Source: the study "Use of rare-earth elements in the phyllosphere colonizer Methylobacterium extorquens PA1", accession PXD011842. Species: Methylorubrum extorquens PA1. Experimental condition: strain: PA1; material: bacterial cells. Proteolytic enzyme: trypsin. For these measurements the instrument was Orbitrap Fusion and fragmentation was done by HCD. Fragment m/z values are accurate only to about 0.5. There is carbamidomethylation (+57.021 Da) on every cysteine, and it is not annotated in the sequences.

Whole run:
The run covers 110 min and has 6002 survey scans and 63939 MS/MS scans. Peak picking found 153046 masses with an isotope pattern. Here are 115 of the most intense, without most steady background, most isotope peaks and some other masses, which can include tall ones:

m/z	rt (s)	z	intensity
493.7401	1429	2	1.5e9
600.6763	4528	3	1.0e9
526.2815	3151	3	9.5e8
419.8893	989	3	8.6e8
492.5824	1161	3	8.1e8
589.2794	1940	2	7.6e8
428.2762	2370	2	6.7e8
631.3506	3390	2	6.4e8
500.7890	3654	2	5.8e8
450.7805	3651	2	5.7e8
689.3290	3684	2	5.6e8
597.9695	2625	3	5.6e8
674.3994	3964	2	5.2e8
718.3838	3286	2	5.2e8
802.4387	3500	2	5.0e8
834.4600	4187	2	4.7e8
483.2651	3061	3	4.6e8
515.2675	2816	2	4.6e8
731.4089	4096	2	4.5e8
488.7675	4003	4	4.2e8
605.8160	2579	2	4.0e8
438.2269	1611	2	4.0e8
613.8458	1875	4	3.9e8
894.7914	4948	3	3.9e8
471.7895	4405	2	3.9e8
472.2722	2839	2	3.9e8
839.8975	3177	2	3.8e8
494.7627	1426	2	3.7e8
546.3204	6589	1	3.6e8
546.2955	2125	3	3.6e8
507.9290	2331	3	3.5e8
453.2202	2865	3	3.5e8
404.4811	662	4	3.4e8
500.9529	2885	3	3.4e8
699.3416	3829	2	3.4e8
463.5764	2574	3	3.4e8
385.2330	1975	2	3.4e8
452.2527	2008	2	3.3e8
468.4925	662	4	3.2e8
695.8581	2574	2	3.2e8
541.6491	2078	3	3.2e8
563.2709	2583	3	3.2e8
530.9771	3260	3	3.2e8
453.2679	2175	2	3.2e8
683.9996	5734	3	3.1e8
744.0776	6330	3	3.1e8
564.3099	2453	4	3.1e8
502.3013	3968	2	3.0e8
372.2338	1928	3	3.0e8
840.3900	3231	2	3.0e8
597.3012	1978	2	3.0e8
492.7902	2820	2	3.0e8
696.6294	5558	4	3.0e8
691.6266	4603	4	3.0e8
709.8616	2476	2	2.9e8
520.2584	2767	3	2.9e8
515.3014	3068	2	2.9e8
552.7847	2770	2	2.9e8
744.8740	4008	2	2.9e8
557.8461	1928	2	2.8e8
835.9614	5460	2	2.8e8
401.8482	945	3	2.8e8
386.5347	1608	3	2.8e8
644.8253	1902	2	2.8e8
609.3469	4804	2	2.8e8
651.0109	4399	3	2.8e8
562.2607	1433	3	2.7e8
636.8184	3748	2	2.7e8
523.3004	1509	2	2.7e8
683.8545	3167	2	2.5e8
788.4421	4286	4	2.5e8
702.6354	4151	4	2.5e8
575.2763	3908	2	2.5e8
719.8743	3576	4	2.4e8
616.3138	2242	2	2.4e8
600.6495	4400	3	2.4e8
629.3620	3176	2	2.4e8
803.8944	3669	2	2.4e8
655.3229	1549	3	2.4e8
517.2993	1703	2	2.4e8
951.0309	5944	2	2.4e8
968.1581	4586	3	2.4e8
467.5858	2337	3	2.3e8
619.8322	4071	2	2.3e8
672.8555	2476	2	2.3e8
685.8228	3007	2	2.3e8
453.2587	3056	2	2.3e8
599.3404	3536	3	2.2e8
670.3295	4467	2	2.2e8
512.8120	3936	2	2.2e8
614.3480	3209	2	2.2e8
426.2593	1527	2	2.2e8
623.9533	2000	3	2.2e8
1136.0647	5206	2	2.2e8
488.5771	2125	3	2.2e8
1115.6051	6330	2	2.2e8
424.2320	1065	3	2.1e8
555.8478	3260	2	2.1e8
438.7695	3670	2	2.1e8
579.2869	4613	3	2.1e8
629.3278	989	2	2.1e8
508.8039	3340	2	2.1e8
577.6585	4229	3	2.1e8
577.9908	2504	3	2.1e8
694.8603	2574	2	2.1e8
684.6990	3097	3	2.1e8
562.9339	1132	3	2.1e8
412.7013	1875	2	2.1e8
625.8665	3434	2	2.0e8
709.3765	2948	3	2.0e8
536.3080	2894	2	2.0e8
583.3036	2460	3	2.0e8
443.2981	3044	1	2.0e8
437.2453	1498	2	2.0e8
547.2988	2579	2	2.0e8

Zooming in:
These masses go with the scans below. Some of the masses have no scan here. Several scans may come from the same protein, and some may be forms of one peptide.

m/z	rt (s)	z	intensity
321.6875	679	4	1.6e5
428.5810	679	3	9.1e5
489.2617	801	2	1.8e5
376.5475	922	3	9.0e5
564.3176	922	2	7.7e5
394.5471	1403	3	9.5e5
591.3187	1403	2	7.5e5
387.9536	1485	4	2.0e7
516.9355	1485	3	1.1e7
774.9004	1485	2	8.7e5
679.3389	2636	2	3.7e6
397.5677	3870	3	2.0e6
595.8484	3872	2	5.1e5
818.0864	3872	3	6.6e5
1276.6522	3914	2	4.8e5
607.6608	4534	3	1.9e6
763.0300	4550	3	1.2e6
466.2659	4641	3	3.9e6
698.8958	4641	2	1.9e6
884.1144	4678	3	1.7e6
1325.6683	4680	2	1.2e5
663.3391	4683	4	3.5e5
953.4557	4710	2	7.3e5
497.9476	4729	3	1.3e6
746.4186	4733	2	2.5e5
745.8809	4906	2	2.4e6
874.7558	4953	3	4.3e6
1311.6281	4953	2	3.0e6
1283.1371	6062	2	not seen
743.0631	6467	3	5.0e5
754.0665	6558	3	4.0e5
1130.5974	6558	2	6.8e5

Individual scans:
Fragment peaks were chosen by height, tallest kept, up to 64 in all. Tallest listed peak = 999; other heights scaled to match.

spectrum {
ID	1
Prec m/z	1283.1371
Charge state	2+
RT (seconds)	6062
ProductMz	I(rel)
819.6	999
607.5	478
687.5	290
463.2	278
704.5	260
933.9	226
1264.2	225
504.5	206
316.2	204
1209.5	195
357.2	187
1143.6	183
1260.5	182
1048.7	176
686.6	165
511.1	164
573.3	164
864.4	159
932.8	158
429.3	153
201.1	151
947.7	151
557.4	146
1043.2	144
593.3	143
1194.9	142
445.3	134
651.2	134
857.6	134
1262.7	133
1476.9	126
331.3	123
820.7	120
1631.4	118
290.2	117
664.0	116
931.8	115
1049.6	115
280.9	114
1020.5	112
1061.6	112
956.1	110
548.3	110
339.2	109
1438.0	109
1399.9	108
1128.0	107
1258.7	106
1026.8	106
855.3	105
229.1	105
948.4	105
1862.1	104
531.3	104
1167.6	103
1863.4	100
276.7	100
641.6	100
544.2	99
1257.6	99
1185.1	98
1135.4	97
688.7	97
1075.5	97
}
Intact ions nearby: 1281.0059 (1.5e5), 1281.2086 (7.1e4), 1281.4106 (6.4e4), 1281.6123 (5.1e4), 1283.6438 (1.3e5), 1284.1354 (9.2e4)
Potential peptides:
* FSLDLQPSNSPAFLTQPDAFVDR [90%]
From: Succinyl-diaminopimelate desuccinylase (dapE, A9W376, Methylorubrum extorquens)
Explained peaks: y2 290.2, b4-H2O 445.3, b4 463.2, a5 548.3, y5 607.5, b6-H2O 686.6, b6-NH3 687.5, b6 704.5, y7 819.6, y7 isotope 820.7, y17++ 931.8, y8 947.7, y9 1048.7, y9 isotope 1049.6, a10 1061.6, y10-H2O 1143.6, b12 1257.6, y13 1476.9, y17 1862.1

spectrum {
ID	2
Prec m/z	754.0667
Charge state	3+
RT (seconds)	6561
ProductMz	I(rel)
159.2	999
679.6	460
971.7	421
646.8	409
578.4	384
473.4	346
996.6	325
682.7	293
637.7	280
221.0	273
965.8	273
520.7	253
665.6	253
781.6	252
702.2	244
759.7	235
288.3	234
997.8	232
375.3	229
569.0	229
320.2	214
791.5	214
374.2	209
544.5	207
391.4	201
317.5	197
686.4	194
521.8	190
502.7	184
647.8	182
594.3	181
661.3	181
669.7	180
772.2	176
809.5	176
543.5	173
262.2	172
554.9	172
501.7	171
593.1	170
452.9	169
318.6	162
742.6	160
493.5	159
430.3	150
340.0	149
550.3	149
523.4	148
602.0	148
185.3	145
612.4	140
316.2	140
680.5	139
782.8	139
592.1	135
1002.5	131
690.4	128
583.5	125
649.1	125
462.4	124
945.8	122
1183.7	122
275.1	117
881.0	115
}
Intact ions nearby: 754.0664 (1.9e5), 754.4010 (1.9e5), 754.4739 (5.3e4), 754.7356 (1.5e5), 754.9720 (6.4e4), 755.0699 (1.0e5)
Potential peptides:
* YGVPPGPLLAIWGMETGFGAVK [99%]
From: Putative lytic murein transglycosylase (TK0001_5122, A0A2N9AWJ9, Methylorubrum extorquens)
Explained peaks: imm(W) 159.2, b2 221.0, y3 317.5, b3 320.2, y4 374.2, y6 578.4, y11++ 592.1, y7 679.6, y7 isotope 680.5, b8 781.6, b15++ or y8-NH3 791.5, b10 965.8, y10 996.6, y10 isotope 997.8

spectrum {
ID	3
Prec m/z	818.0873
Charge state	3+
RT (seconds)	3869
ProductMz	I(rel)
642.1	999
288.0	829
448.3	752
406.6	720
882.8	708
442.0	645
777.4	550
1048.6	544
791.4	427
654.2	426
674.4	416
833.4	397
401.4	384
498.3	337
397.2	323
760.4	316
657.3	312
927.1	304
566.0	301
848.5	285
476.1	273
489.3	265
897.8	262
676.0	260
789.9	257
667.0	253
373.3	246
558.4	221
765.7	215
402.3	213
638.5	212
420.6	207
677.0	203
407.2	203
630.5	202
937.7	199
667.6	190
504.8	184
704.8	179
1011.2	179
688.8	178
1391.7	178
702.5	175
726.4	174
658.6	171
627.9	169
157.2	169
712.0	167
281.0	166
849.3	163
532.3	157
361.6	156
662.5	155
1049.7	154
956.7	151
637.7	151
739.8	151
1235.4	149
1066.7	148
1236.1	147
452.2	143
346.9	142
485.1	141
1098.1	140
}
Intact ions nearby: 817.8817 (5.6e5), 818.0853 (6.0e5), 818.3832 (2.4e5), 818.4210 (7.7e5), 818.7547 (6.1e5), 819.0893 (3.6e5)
Potential peptides:
* GRASPASLAALANTSYSTATISADR [90%]
From: Putative lytic murein transglycosylase (TK0001_5122, A0A2N9AWJ9, Methylorubrum extorquens)
Explained peaks: b9++ 406.6, b10++ 442.0, y4 448.3, b5-NH3 452.2, b11++ 498.3, y12-H2O++ 627.9, y6 662.5, b15-H2O++ 676.0, b20-H2O++ 937.7, b12 1066.7

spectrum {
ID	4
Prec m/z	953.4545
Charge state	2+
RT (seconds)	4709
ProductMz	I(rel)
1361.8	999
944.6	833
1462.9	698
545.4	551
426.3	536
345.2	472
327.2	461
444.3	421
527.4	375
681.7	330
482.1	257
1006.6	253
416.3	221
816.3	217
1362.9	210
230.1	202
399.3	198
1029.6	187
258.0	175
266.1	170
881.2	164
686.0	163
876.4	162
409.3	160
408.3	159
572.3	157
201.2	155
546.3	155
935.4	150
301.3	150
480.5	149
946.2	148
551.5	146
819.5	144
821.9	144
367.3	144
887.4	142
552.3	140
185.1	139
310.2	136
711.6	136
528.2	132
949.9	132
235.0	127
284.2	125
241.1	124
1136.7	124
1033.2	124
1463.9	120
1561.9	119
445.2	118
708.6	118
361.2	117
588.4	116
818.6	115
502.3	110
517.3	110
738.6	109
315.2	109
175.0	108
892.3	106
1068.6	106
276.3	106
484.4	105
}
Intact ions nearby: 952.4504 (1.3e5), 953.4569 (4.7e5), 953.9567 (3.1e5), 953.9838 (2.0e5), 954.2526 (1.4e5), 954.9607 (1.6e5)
Potential peptides:
* CPSVTPEEGGALSFLADR [99%]
From: Succinyl-diaminopimelate desuccinylase (dapE, A9W376, Methylorubrum extorquens)
Explained peaks: a2 230.1, b3-H2O 327.2, b3 345.2, y3 361.2, a4 416.3, b4-H2O 426.3, b4 444.3, b4 isotope 445.2, a5 517.3, b5-H2O 527.4, b5-H2O isotope 528.2, b5 545.4, b5 isotope 546.3, y13++ 681.7, y6 708.6, precursor-H2O++ 944.6, y10 1006.6, y13 1361.8, y13 isotope 1362.9, y14 1462.9, y14 isotope 1463.9, y15 1561.9

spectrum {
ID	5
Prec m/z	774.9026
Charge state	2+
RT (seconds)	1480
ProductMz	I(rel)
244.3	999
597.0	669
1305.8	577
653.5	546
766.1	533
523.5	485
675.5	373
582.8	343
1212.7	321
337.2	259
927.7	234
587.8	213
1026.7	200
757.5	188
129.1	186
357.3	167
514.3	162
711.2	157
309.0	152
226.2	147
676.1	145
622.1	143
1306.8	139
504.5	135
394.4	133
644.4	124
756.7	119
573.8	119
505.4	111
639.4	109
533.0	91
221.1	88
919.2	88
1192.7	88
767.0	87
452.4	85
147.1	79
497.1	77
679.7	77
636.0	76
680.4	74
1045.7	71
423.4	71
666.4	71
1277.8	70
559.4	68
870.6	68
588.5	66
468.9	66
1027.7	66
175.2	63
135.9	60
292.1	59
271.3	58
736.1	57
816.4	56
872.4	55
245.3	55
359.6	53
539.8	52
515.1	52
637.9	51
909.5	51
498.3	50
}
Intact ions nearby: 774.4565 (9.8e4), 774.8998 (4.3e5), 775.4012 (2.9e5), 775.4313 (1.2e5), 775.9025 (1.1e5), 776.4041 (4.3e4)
Potential peptides:
* GAAHGEVGHTQFLPK [99%]
From: Putative lytic murein transglycosylase (TK0001_5122, A0A2N9AWJ9, Methylorubrum extorquens)
Explained peaks: b2 129.1, y1 147.1, y2-H2O 226.2, y2 244.3, b4 337.2, y3 357.3, b5 394.4, y4 504.5, b6 523.5, b12++ 597.0, b13++ 653.5, y12-H2O++ 666.4, y12++ 675.5, y13++ 711.2, precursor-H2O++ 766.1, b9 816.4, y7 870.6, y8-H2O 909.5, y8 927.7, y9 1026.7, b11 1045.7, b12 1192.7, y11 1212.7, a13 1277.8, b13 1305.8, b13 isotope 1306.8

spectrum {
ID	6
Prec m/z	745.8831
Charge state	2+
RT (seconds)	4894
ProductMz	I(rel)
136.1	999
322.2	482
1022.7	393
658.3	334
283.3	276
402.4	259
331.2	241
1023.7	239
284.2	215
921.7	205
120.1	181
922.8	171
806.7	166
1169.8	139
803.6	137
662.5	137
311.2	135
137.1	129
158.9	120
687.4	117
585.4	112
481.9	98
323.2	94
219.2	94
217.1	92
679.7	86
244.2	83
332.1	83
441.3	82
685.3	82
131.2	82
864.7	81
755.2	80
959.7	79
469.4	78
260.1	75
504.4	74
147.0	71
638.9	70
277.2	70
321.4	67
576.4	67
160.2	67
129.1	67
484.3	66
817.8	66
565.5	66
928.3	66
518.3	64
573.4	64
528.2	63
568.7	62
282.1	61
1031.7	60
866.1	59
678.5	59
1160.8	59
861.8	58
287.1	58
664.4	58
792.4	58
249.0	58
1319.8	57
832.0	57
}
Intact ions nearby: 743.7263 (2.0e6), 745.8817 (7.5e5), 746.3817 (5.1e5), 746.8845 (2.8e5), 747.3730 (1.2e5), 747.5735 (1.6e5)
Potential peptides:
* SAYFTDQLYAALK [99%]
From: Putative lytic murein transglycosylase (TK0001_5122, A0A2N9AWJ9, Methylorubrum extorquens)
Explained peaks: imm(F) 120.1, a2 131.2, imm(Y) 136.1, b3 322.2, y3 331.2, y4 402.4, a4 441.3, b4 469.4, y5 565.5, y10-H2O++ 576.4, y10++ 585.4, y6 678.5, b6 685.3, y7 806.7, y8 921.7, y9 1022.7, y9 isotope 1023.7, b10 1160.8, y10 1169.8

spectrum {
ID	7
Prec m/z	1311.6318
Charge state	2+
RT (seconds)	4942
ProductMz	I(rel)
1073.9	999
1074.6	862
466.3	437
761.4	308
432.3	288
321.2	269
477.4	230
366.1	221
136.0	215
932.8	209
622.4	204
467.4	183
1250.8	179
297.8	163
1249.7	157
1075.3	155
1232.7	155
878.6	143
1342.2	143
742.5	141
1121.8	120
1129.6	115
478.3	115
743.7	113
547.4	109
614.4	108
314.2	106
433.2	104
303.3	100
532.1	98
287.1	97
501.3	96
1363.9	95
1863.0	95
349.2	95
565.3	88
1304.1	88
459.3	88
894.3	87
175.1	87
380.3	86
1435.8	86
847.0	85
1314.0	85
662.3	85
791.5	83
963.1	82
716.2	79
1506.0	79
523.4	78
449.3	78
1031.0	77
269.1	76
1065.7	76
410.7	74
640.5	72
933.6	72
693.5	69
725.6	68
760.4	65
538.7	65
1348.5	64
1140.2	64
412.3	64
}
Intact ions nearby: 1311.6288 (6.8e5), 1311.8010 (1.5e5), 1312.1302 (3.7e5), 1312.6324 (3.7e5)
Potential peptides:
* GAGYQPGEPNFAAIQGWNAAGVYQR [99%]
From: Putative lytic murein transglycosylase (TK0001_5122, A0A2N9AWJ9, Methylorubrum extorquens)
Explained peaks: y1 175.1, y2 303.3, a4 321.2, b4 349.2, b5-H2O 459.3, y3 466.3, y3 isotope 467.4, b5 477.4, y4-H2O 547.4, y4 565.3, b7-NH3 614.4, y5 622.4, y6 693.5, b8-H2O 742.5, b8 760.4, y8 878.6, y20++ 1073.9, y10 1121.8, y11-NH3 or a13 1232.7, y11 1249.7, y17 1863.0

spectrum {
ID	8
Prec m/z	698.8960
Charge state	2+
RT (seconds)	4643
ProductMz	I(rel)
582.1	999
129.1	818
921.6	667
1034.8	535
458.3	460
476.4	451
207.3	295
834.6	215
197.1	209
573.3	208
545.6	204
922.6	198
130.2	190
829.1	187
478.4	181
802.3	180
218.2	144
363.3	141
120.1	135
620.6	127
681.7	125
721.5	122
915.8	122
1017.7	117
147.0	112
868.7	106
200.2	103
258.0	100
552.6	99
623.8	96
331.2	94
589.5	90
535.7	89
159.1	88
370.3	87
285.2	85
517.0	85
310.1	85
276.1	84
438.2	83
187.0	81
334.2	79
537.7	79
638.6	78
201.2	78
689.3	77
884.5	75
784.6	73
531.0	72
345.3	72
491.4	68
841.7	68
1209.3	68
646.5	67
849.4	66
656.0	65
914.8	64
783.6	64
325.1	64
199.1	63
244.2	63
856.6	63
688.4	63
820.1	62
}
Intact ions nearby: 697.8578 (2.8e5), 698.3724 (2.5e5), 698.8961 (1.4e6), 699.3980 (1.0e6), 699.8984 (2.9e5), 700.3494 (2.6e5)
Potential peptides:
* SFKLSLDQFLAK [99%]
From: Putative lytic murein transglycosylase (TK0001_5122, A0A2N9AWJ9, Methylorubrum extorquens)
Explained peaks: imm(F) 120.1, y1-H2O 129.1, y2-H2O 200.2, a2 207.3, y2 218.2, y3 331.2, b3-H2O 345.3, b3 363.3, b4-H2O 458.3, b4 476.4, y4 478.4, y10++ 582.1, y5-NH3 589.5, y11-H2O++ 646.5, y6 721.5, y7 834.6, y8 921.6, y8 isotope 922.6, y9-NH3 1017.7, y9 1034.8

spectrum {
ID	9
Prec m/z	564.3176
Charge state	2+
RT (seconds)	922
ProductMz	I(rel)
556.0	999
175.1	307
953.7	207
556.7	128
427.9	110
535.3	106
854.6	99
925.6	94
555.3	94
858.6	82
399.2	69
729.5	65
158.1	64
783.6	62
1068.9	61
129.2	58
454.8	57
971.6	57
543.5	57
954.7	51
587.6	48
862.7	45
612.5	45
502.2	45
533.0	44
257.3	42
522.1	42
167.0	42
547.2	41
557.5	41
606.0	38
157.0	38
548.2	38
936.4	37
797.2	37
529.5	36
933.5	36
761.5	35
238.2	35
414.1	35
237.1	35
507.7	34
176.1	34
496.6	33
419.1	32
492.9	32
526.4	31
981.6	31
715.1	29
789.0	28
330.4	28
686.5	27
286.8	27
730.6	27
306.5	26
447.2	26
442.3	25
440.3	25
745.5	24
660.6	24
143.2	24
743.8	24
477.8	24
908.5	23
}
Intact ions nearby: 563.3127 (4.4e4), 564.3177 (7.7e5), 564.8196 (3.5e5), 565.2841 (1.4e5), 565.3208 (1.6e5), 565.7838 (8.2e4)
Potential peptides:
* RLEAAAGNAVR [99%]
From: Succinyl-diaminopimelate desuccinylase (dapE, A9W376, Methylorubrum extorquens)
Explained peaks: a1 129.2, y1 175.1, y2-NH3 257.3, b9++ 427.9, precursor-H2O++ 555.3, b6 612.5, y8 729.5, y8 isotope 730.6, b8 783.6, b9 854.6, y9 858.6, a10 925.6, b10 953.7, y10 971.6

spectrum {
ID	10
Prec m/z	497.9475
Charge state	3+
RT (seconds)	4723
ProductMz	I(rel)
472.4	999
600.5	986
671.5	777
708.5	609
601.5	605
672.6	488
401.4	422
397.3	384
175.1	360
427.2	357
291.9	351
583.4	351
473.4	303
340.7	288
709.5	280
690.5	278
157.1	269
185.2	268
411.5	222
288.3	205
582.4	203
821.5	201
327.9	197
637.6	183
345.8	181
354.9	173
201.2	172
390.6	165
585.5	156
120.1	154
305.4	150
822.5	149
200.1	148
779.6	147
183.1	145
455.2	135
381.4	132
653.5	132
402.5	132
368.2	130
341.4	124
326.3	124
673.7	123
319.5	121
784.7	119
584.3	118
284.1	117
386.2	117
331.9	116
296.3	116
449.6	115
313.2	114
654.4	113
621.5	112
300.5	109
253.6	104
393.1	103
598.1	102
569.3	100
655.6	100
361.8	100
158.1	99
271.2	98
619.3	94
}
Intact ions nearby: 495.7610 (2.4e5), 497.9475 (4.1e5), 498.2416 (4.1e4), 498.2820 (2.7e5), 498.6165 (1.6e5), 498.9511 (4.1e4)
Potential peptides:
* SDHSPLALAQALIR [99%]
From: Succinyl-diaminopimelate desuccinylase (dapE, A9W376, Methylorubrum extorquens)
Explained peaks: y1 or a2 175.1, b2-H2O 185.2, y2 288.3, b7++ 354.9, y7++ 393.1, y3 401.4, y3 isotope 402.5, b8++ 411.5, b4 427.2, y4 472.4, y4 isotope 473.4, y5-H2O 582.4, y5-NH3 583.4, y5-NH3 isotope 584.3, y5 600.5, b6-H2O 619.3, y6-H2O 653.5, y6 671.5, b7 708.5, b7 isotope 709.5, b8 821.5

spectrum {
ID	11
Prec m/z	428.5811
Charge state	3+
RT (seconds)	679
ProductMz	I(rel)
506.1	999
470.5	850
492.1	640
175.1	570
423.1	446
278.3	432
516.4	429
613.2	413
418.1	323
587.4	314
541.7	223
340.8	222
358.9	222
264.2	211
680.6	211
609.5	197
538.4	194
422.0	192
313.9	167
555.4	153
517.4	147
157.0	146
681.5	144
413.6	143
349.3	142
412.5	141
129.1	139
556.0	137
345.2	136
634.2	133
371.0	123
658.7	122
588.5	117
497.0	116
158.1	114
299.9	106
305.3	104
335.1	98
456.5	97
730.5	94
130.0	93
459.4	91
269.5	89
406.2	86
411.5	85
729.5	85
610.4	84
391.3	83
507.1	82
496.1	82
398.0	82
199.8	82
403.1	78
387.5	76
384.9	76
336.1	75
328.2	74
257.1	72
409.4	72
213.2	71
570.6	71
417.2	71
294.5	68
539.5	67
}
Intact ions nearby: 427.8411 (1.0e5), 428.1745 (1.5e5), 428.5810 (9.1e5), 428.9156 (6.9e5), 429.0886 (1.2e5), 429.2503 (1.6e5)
Against scan 9, this peptide measures about 156.10 Da heavier. Shared peaks include scan 9's y1 and y8. Moved by the same mass, divided by the ion's charge: that scan's b9++ to 506.1 (b10++ here).
Potential peptides:
* RRLEAAAGNAVR [99%]
From: Succinyl-diaminopimelate desuccinylase (dapE, A9W376, Methylorubrum extorquens)
Explained peaks: a1 129.1, y1 175.1, b4++ 278.3, y6++ 294.5, b5++ or b9+++ 313.9, y3-NH3 328.2, y3 345.2, b6++ 349.3, b7++ 384.9, b3-NH3 409.4, b8++ 413.6, y4 459.4, b9++ 470.5, b10++ 506.1, y5 516.4, y5 isotope 517.4, b4-NH3 538.4, b4-NH3 isotope 539.5, b4 or b11++ 555.4, y6 587.4, y6 isotope 588.5, y8 729.5

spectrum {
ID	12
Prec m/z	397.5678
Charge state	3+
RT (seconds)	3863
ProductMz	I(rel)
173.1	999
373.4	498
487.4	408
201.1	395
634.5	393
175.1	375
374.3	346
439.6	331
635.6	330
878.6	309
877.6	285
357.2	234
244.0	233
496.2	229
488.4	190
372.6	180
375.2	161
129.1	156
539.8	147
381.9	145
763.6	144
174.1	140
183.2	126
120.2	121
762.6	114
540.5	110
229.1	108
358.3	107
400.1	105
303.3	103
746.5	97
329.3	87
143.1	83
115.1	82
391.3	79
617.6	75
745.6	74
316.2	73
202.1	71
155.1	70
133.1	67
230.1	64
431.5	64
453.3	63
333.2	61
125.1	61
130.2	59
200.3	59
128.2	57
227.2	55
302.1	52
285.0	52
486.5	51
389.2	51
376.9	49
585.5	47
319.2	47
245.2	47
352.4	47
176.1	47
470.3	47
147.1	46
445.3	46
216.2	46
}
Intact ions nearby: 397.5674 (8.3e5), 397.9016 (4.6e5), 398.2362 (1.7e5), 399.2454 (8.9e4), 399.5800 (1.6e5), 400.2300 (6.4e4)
Potential peptides:
* LSLDQFLAKR [99%]
From: Putative lytic murein transglycosylase (TK0001_5122, A0A2N9AWJ9, Methylorubrum extorquens)
Explained peaks: imm(F) 120.2, a2 173.1, y1 175.1, b2-H2O 183.2, b2 201.1, y2 303.3, y3-NH3 357.2, y3 374.3, y6++ 381.9, y7++ 439.6, y4 487.4, y8++ 496.2, y9++ 539.8, y5 634.5, y6 762.6, y7 877.6

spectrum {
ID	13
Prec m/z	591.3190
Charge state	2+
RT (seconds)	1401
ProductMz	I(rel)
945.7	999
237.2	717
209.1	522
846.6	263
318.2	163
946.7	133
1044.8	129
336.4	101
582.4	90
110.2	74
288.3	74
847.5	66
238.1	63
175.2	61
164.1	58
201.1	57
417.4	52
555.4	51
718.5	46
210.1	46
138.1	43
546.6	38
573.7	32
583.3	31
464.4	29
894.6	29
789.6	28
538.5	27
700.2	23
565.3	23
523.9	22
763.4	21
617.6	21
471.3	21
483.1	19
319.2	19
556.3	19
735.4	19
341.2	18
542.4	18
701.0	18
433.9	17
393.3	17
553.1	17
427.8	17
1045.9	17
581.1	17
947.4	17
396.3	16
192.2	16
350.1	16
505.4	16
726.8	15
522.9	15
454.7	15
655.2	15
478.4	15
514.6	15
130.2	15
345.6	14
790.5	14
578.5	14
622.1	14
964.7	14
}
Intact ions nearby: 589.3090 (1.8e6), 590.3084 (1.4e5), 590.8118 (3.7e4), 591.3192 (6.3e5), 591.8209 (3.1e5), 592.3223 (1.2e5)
Potential peptides:
* HVVGATAEELR [99%]
From: Iron-sulfur cluster assembly scaffold protein (BK022_22255, A0A1S1NWB3, Methylorubrum extorquens)
Explained peaks: y1 175.2, a2 209.1, b2 237.2, y2 288.3, b3-H2O 318.2, b3 336.4, y3 417.4, b5 464.4, y4 546.6, b6 565.3, precursor-H2O++ 582.4, y6 718.5, y7 789.6, y7 isotope 790.5, y8 846.6, y8 isotope 847.5, b9 894.6, y9 945.7, y9 isotope 946.7, y10 1044.8, y10 isotope 1045.9

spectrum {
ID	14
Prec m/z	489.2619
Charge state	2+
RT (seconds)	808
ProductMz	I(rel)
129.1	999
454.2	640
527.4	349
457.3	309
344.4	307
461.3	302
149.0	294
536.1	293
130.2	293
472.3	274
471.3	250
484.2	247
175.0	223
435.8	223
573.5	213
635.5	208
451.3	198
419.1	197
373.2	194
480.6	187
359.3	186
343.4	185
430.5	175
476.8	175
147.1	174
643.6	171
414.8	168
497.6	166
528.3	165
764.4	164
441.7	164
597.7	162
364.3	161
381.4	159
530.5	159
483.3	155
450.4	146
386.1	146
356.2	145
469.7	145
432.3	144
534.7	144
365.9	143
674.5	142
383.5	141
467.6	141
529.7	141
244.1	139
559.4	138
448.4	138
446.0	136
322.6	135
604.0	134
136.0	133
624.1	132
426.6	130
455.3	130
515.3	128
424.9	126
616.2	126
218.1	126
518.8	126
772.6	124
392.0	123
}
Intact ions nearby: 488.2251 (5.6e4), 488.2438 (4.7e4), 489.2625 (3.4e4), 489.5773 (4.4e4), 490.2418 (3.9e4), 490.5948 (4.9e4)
Potential peptides: none found

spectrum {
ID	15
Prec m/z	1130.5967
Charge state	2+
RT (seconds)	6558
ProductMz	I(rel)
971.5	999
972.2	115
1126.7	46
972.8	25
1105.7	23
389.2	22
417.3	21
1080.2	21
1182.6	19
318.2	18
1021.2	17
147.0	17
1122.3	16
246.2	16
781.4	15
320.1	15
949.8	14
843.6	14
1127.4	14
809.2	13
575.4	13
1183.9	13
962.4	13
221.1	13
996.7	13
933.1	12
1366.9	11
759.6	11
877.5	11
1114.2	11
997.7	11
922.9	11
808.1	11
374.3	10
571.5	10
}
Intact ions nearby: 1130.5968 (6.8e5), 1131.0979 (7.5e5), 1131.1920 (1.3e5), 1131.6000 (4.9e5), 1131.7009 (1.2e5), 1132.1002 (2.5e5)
Potential peptides:
* YGVPPGPLLAIWGMETGFGAVK [99%]
From: Putative lytic murein transglycosylase (TK0001_5122, A0A2N9AWJ9, Methylorubrum extorquens)
Explained peaks: b2 221.1, y2 246.2, y4 374.3, a4 389.2, b4 417.3, y19++ 971.5

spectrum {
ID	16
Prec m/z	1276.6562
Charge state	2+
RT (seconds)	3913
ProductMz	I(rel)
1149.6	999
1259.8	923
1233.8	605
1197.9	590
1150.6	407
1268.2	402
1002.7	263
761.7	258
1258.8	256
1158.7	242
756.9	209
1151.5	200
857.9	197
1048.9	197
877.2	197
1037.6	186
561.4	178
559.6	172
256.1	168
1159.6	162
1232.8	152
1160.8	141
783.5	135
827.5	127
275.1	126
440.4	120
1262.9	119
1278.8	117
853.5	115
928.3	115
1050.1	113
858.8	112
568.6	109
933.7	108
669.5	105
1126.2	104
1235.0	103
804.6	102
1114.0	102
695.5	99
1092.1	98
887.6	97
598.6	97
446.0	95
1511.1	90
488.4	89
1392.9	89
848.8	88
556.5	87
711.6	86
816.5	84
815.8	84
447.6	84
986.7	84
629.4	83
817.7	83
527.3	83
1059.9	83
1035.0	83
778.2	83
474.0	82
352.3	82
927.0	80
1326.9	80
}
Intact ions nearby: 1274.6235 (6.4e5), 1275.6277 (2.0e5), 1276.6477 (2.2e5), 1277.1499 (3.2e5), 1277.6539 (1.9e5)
Potential peptides:
* ASPASLAALANTSYSTATISADRGQK [90%]
From: Putative lytic murein transglycosylase (TK0001_5122, A0A2N9AWJ9, Methylorubrum extorquens)
Explained peaks: b3 256.1, y2 275.1, y4 488.4, b6 527.3, b7 598.6, b8 669.5, b10 853.5, y24++ 1197.9

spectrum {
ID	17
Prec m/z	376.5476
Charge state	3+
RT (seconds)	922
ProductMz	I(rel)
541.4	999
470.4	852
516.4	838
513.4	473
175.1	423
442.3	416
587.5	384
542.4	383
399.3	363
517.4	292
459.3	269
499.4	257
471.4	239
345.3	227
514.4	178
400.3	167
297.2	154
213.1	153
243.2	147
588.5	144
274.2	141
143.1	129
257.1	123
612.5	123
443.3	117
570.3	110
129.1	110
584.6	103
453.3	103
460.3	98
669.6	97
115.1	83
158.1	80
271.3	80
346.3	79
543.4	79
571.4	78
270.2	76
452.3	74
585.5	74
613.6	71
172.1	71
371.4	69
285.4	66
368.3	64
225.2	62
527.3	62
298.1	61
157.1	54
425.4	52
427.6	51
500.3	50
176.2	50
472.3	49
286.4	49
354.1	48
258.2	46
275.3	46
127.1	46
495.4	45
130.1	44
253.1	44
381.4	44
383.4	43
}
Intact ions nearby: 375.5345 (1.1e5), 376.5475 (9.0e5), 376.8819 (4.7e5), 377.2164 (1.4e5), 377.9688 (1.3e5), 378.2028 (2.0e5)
Compared with scan 11, this peptide measures about 156.10 Da lighter. Shared peaks include that scan's y1, y3, y4, y5 and y6. Shifted by that mass, divided by the ion's charge: scan 11's b6++ to 271.3 (b5++ here).
Potential peptides:
* RLEAAAGNAVR [99%]
From: Succinyl-diaminopimelate desuccinylase (dapE, A9W376, Methylorubrum extorquens)
Explained peaks: a1 129.1, y1 175.1, b5++ 271.3, y2 274.2, y3 345.3, a3 371.4, b3-H2O 381.4, b3 399.3, y4-NH3 or a4 442.3, b4-H2O 452.3, b4-NH3 453.3, y4 459.3, y4 isotope 460.3, b4 470.4, b4 isotope 471.4, y5-NH3 499.4, y5-NH3 isotope 500.3, y5 516.4, y5 isotope 517.4, b5 541.4, b5 isotope 542.4, y6-NH3 570.3, y6 587.5, y6 isotope 588.5, b6 612.5, b7 669.6

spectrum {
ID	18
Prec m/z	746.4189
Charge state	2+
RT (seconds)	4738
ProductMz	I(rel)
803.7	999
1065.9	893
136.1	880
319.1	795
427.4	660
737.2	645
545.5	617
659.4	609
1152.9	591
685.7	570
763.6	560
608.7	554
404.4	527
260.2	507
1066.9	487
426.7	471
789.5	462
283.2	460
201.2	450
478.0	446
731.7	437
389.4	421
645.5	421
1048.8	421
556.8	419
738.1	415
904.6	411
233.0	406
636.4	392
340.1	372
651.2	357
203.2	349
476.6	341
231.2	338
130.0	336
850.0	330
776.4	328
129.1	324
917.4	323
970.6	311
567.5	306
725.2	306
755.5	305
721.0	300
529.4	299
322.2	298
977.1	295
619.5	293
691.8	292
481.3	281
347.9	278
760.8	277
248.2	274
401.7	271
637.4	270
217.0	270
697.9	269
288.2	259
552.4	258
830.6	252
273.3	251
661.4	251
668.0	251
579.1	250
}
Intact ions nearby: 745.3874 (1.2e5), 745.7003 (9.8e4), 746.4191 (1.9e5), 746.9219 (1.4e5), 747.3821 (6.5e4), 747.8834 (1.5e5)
Potential peptides:
* SDHSPLALAQALIR [99%]
From: Succinyl-diaminopimelate desuccinylase (dapE, A9W376, Methylorubrum extorquens)
Explained peaks: b2 203.2, y2 288.2, b3-H2O 322.2, b3 340.1, b4 427.4, b6-H2O 619.5, y12++ 645.5, y10 1065.9, y10 isotope 1066.9, y11 1152.9

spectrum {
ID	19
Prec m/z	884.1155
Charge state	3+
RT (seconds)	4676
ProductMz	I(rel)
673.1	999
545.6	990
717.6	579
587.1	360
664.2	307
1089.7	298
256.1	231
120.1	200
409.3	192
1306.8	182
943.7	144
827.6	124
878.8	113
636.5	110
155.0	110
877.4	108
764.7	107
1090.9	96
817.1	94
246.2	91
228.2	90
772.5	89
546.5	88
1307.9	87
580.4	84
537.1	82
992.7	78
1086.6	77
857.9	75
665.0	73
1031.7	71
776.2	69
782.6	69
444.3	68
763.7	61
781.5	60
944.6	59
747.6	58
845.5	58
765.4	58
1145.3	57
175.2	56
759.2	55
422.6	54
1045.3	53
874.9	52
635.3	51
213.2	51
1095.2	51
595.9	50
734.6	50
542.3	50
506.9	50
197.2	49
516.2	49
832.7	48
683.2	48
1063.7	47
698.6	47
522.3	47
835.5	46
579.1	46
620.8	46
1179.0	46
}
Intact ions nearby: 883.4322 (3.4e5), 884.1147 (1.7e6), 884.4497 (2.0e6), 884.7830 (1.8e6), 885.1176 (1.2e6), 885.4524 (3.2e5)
Potential peptides:
* AGFSVERPVFSEPGTPDIQNLYAR [99%]
From: Succinyl-diaminopimelate desuccinylase (dapE, A9W376, Methylorubrum extorquens)
Explained peaks: imm(F) 120.1, y1 175.2, y2-H2O 228.2, y2 246.2, y3 409.3, y4 522.3, y9++ 545.6, y5 636.5, y12-H2O++ 664.2, y12++ 673.1, y6 764.7, b8-NH3 827.6, y7 877.4, b9 943.7, b9 isotope 944.6, y8 992.7, y9 1089.7, y9 isotope 1090.9, y19++ 1095.2, b12 1306.8, b12 isotope 1307.9

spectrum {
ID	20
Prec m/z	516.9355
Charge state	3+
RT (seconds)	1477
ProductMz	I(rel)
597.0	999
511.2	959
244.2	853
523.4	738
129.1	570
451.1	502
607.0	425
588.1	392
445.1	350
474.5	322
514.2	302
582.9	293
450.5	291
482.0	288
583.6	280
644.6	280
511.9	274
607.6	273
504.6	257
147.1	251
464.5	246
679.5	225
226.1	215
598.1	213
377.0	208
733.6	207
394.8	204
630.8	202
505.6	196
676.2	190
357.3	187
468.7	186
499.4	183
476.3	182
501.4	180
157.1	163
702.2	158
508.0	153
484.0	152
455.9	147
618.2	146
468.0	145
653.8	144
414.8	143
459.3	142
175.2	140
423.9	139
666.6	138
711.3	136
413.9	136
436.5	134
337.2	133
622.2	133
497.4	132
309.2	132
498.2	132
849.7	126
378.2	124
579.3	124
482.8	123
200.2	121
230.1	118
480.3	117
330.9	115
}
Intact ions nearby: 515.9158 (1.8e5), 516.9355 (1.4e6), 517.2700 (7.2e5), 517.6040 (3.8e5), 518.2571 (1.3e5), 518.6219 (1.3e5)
The same neutral mass as scan 5, in a different charge state and at about the same time. Shared peaks include that scan's b2, b4, b12++, y1, y2, y3, y4 and y13++.
Potential peptides:
* GAAHGEVGHTQFLPK [99%]
From: Putative lytic murein transglycosylase (TK0001_5122, A0A2N9AWJ9, Methylorubrum extorquens)
Explained peaks: b2 129.1, y1 147.1, b3 200.2, y2 244.2, b4 337.2, y3 357.3, b10++ 459.3, y8++ 464.5, y13+++ 474.5, y4 504.6, precursor-H2O+++ 511.2, y9++ 514.2, b11++ or b6 523.4, b12-H2O++ 588.1, b12++ 597.0, y11++ 607.0, b8 679.5, b14++ or y13-H2O++ 702.2, y13++ 711.3, y6 733.6

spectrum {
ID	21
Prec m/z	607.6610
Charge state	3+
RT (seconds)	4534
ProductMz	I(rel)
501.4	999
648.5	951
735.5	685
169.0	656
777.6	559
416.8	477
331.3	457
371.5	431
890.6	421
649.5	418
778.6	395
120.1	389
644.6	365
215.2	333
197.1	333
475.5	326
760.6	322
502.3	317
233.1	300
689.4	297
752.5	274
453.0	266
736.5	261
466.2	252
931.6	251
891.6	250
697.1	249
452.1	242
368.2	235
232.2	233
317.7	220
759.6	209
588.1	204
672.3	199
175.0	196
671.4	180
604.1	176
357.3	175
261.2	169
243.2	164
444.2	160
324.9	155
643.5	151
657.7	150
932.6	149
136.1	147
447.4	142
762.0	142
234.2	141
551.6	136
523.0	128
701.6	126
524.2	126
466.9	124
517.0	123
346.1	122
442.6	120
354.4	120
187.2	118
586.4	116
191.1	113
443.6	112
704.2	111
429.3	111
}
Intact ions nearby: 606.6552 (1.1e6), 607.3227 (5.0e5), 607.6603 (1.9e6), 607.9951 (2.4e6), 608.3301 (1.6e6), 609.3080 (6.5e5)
Potential peptides:
* FIKDACPVIEFGLVGR [99%]
From: Succinyl-diaminopimelate desuccinylase (dapE, A9W376, Methylorubrum extorquens)
Explained peaks: imm(F) 120.1, y2 232.2, a2 233.1, b2 261.2, y6++ 324.9, y3 331.3, b7++ 416.8, y5 501.4, y5 isotope 502.3, b9++ 523.0, y6 648.5, y6 isotope 649.5, b12++ 689.4, b6 735.5, b6 isotope 736.5, y7 777.6, y8 890.6, y8 isotope 891.6, b8 931.6, b8 isotope 932.6

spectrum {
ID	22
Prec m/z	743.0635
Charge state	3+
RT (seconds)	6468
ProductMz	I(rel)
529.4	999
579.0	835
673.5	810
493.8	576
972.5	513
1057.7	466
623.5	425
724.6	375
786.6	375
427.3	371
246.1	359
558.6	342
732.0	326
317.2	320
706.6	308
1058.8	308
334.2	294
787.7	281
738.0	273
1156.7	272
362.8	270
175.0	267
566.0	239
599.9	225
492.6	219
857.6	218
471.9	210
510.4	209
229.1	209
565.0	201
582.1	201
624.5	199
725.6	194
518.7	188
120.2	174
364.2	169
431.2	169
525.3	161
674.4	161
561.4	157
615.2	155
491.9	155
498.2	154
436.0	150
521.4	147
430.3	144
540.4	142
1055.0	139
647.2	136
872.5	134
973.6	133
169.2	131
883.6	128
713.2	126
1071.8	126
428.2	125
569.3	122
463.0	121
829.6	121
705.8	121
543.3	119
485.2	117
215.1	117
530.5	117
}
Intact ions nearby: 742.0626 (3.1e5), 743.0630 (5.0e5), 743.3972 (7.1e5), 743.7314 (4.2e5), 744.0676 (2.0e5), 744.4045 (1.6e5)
Potential peptides:
* HASTLLTFDAVVDALDQIAAR [99%]
From: Iron-sulfur cluster assembly scaffold protein (BK022_22255, A0A1S1NWB3, Methylorubrum extorquens)
Explained peaks: imm(F) 120.2, y1 175.0, y2-NH3 229.1, y2 246.1, y3 317.2, b7++ 362.8, y4 430.3, b9++ 493.8, b5 510.4, b10++ 529.4, y5-H2O 540.4, y5 558.6, b11++ 579.0, b6 623.5, b6 isotope 624.5, y6 673.5, y6 isotope 674.4, b7 724.6, b7 isotope 725.6, y7 786.6, y8 857.6, y9 972.5, y9 isotope 973.6, b10 1057.7, b10 isotope 1058.8, y10 1071.8, b11 1156.7

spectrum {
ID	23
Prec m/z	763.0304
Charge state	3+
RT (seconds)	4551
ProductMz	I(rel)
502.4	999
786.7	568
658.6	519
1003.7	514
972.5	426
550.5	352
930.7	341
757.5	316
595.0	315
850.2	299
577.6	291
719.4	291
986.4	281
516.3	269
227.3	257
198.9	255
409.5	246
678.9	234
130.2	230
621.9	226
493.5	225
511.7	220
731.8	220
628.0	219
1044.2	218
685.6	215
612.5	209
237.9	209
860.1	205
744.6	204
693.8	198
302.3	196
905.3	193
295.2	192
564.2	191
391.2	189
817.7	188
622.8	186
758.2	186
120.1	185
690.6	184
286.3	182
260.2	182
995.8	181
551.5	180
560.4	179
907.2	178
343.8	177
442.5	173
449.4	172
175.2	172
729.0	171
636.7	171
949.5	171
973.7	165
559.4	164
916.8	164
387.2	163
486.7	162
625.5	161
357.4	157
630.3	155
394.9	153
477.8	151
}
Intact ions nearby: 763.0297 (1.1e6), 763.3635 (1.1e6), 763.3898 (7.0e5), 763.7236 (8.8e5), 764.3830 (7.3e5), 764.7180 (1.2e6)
Potential peptides:
* FDHCLLGEPTNPDTLGEMIK [90%]
From: Succinyl-diaminopimelate desuccinylase (dapE, A9W376, Methylorubrum extorquens)
Explained peaks: y2 260.2, y9++ or y4-H2O 502.4, y10-H2O++ 550.5, y10++ or y5-H2O 559.4, b4 560.4, y5 577.6, y12++ 658.6, y6 690.6, precursor-H2O+++ 757.5, b6 786.7, b8 972.5, b8 isotope 973.7, y9 1003.7

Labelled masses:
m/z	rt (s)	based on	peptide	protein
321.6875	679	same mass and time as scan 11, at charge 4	RRLEAAAGNAVR	dapE
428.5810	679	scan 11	RRLEAAAGNAVR	dapE
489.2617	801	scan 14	no label	-
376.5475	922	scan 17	RLEAAAGNAVR	dapE
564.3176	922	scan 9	RLEAAAGNAVR	dapE
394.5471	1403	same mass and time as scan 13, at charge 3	HVVGATAEELR	Iron-sulfur cluster assembly scaffold protein (A0A1S1NWB3)
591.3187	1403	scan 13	HVVGATAEELR	Iron-sulfur cluster assembly scaffold protein (A0A1S1NWB3)
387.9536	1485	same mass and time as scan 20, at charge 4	GAAHGEVGHTQFLPK	Putative lytic murein transglycosylase (A0A2N9AWJ9)
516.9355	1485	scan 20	GAAHGEVGHTQFLPK	Putative lytic murein transglycosylase (A0A2N9AWJ9)
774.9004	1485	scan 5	GAAHGEVGHTQFLPK	Putative lytic murein transglycosylase (A0A2N9AWJ9)
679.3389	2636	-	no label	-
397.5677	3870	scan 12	LSLDQFLAKR	Putative lytic murein transglycosylase (A0A2N9AWJ9)
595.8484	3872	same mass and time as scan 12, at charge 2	LSLDQFLAKR	Putative lytic murein transglycosylase (A0A2N9AWJ9)
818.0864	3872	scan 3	GRASPASLAALANTSYSTATISADR	Putative lytic murein transglycosylase (A0A2N9AWJ9)
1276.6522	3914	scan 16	ASPASLAALANTSYSTATISADRGQK	Putative lytic murein transglycosylase (A0A2N9AWJ9)
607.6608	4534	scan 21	FIKDACPVIEFGLVGR	dapE
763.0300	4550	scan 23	FDHCLLGEPTNPDTLGEMIK	dapE
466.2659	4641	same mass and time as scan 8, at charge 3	SFKLSLDQFLAK	Putative lytic murein transglycosylase (A0A2N9AWJ9)
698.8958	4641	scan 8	SFKLSLDQFLAK	Putative lytic murein transglycosylase (A0A2N9AWJ9)
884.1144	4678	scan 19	AGFSVERPVFSEPGTPDIQNLYAR	dapE
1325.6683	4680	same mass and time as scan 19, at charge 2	AGFSVERPVFSEPGTPDIQNLYAR	dapE
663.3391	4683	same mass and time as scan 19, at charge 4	AGFSVERPVFSEPGTPDIQNLYAR	dapE
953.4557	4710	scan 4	CPSVTPEEGGALSFLADR	dapE
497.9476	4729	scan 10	SDHSPLALAQALIR	dapE
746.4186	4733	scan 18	SDHSPLALAQALIR	dapE
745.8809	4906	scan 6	SAYFTDQLYAALK	Putative lytic murein transglycosylase (A0A2N9AWJ9)
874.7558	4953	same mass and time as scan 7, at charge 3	GAGYQPGEPNFAAIQGWNAAGVYQR	Putative lytic murein transglycosylase (A0A2N9AWJ9)
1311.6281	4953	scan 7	GAGYQPGEPNFAAIQGWNAAGVYQR	Putative lytic murein transglycosylase (A0A2N9AWJ9)
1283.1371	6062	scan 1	FSLDLQPSNSPAFLTQPDAFVDR	dapE
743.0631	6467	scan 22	HASTLLTFDAVVDALDQIAAR	Iron-sulfur cluster assembly scaffold protein (A0A1S1NWB3)
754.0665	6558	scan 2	YGVPPGPLLAIWGMETGFGAVK	Putative lytic murein transglycosylase (A0A2N9AWJ9)
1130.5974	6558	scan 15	YGVPPGPLLAIWGMETGFGAVK	Putative lytic murein transglycosylase (A0A2N9AWJ9)

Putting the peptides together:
- Scans 1, 4, 9, 10, 11, 17, 18, 19, 21 and 23: 8 peptides of Succinyl-diaminopimelate desuccinylase (dapE, A9W376, Methylorubrum extorquens). These scans cover residues 2-33, 37-60, 163-182, 281-315 and 341-356 of its 385 residues.
- Scans 2, 3, 5, 6, 7, 8, 12, 15, 16 and 20: 8 peptides of Putative lytic murein transglycosylase (TK0001_5122, A0A2N9AWJ9, Methylorubrum extorquens). These scans cover residues 50-90, 117-138, 157-169, 182-196 and 229-253 of its 265 residues.
- Scans 13 and 22: 2 peptides of Iron-sulfur cluster assembly scaffold protein (BK022_22255, A0A1S1NWB3, Methylorubrum extorquens). These scans cover residues 77-87 and 124-144 of its 157 residues.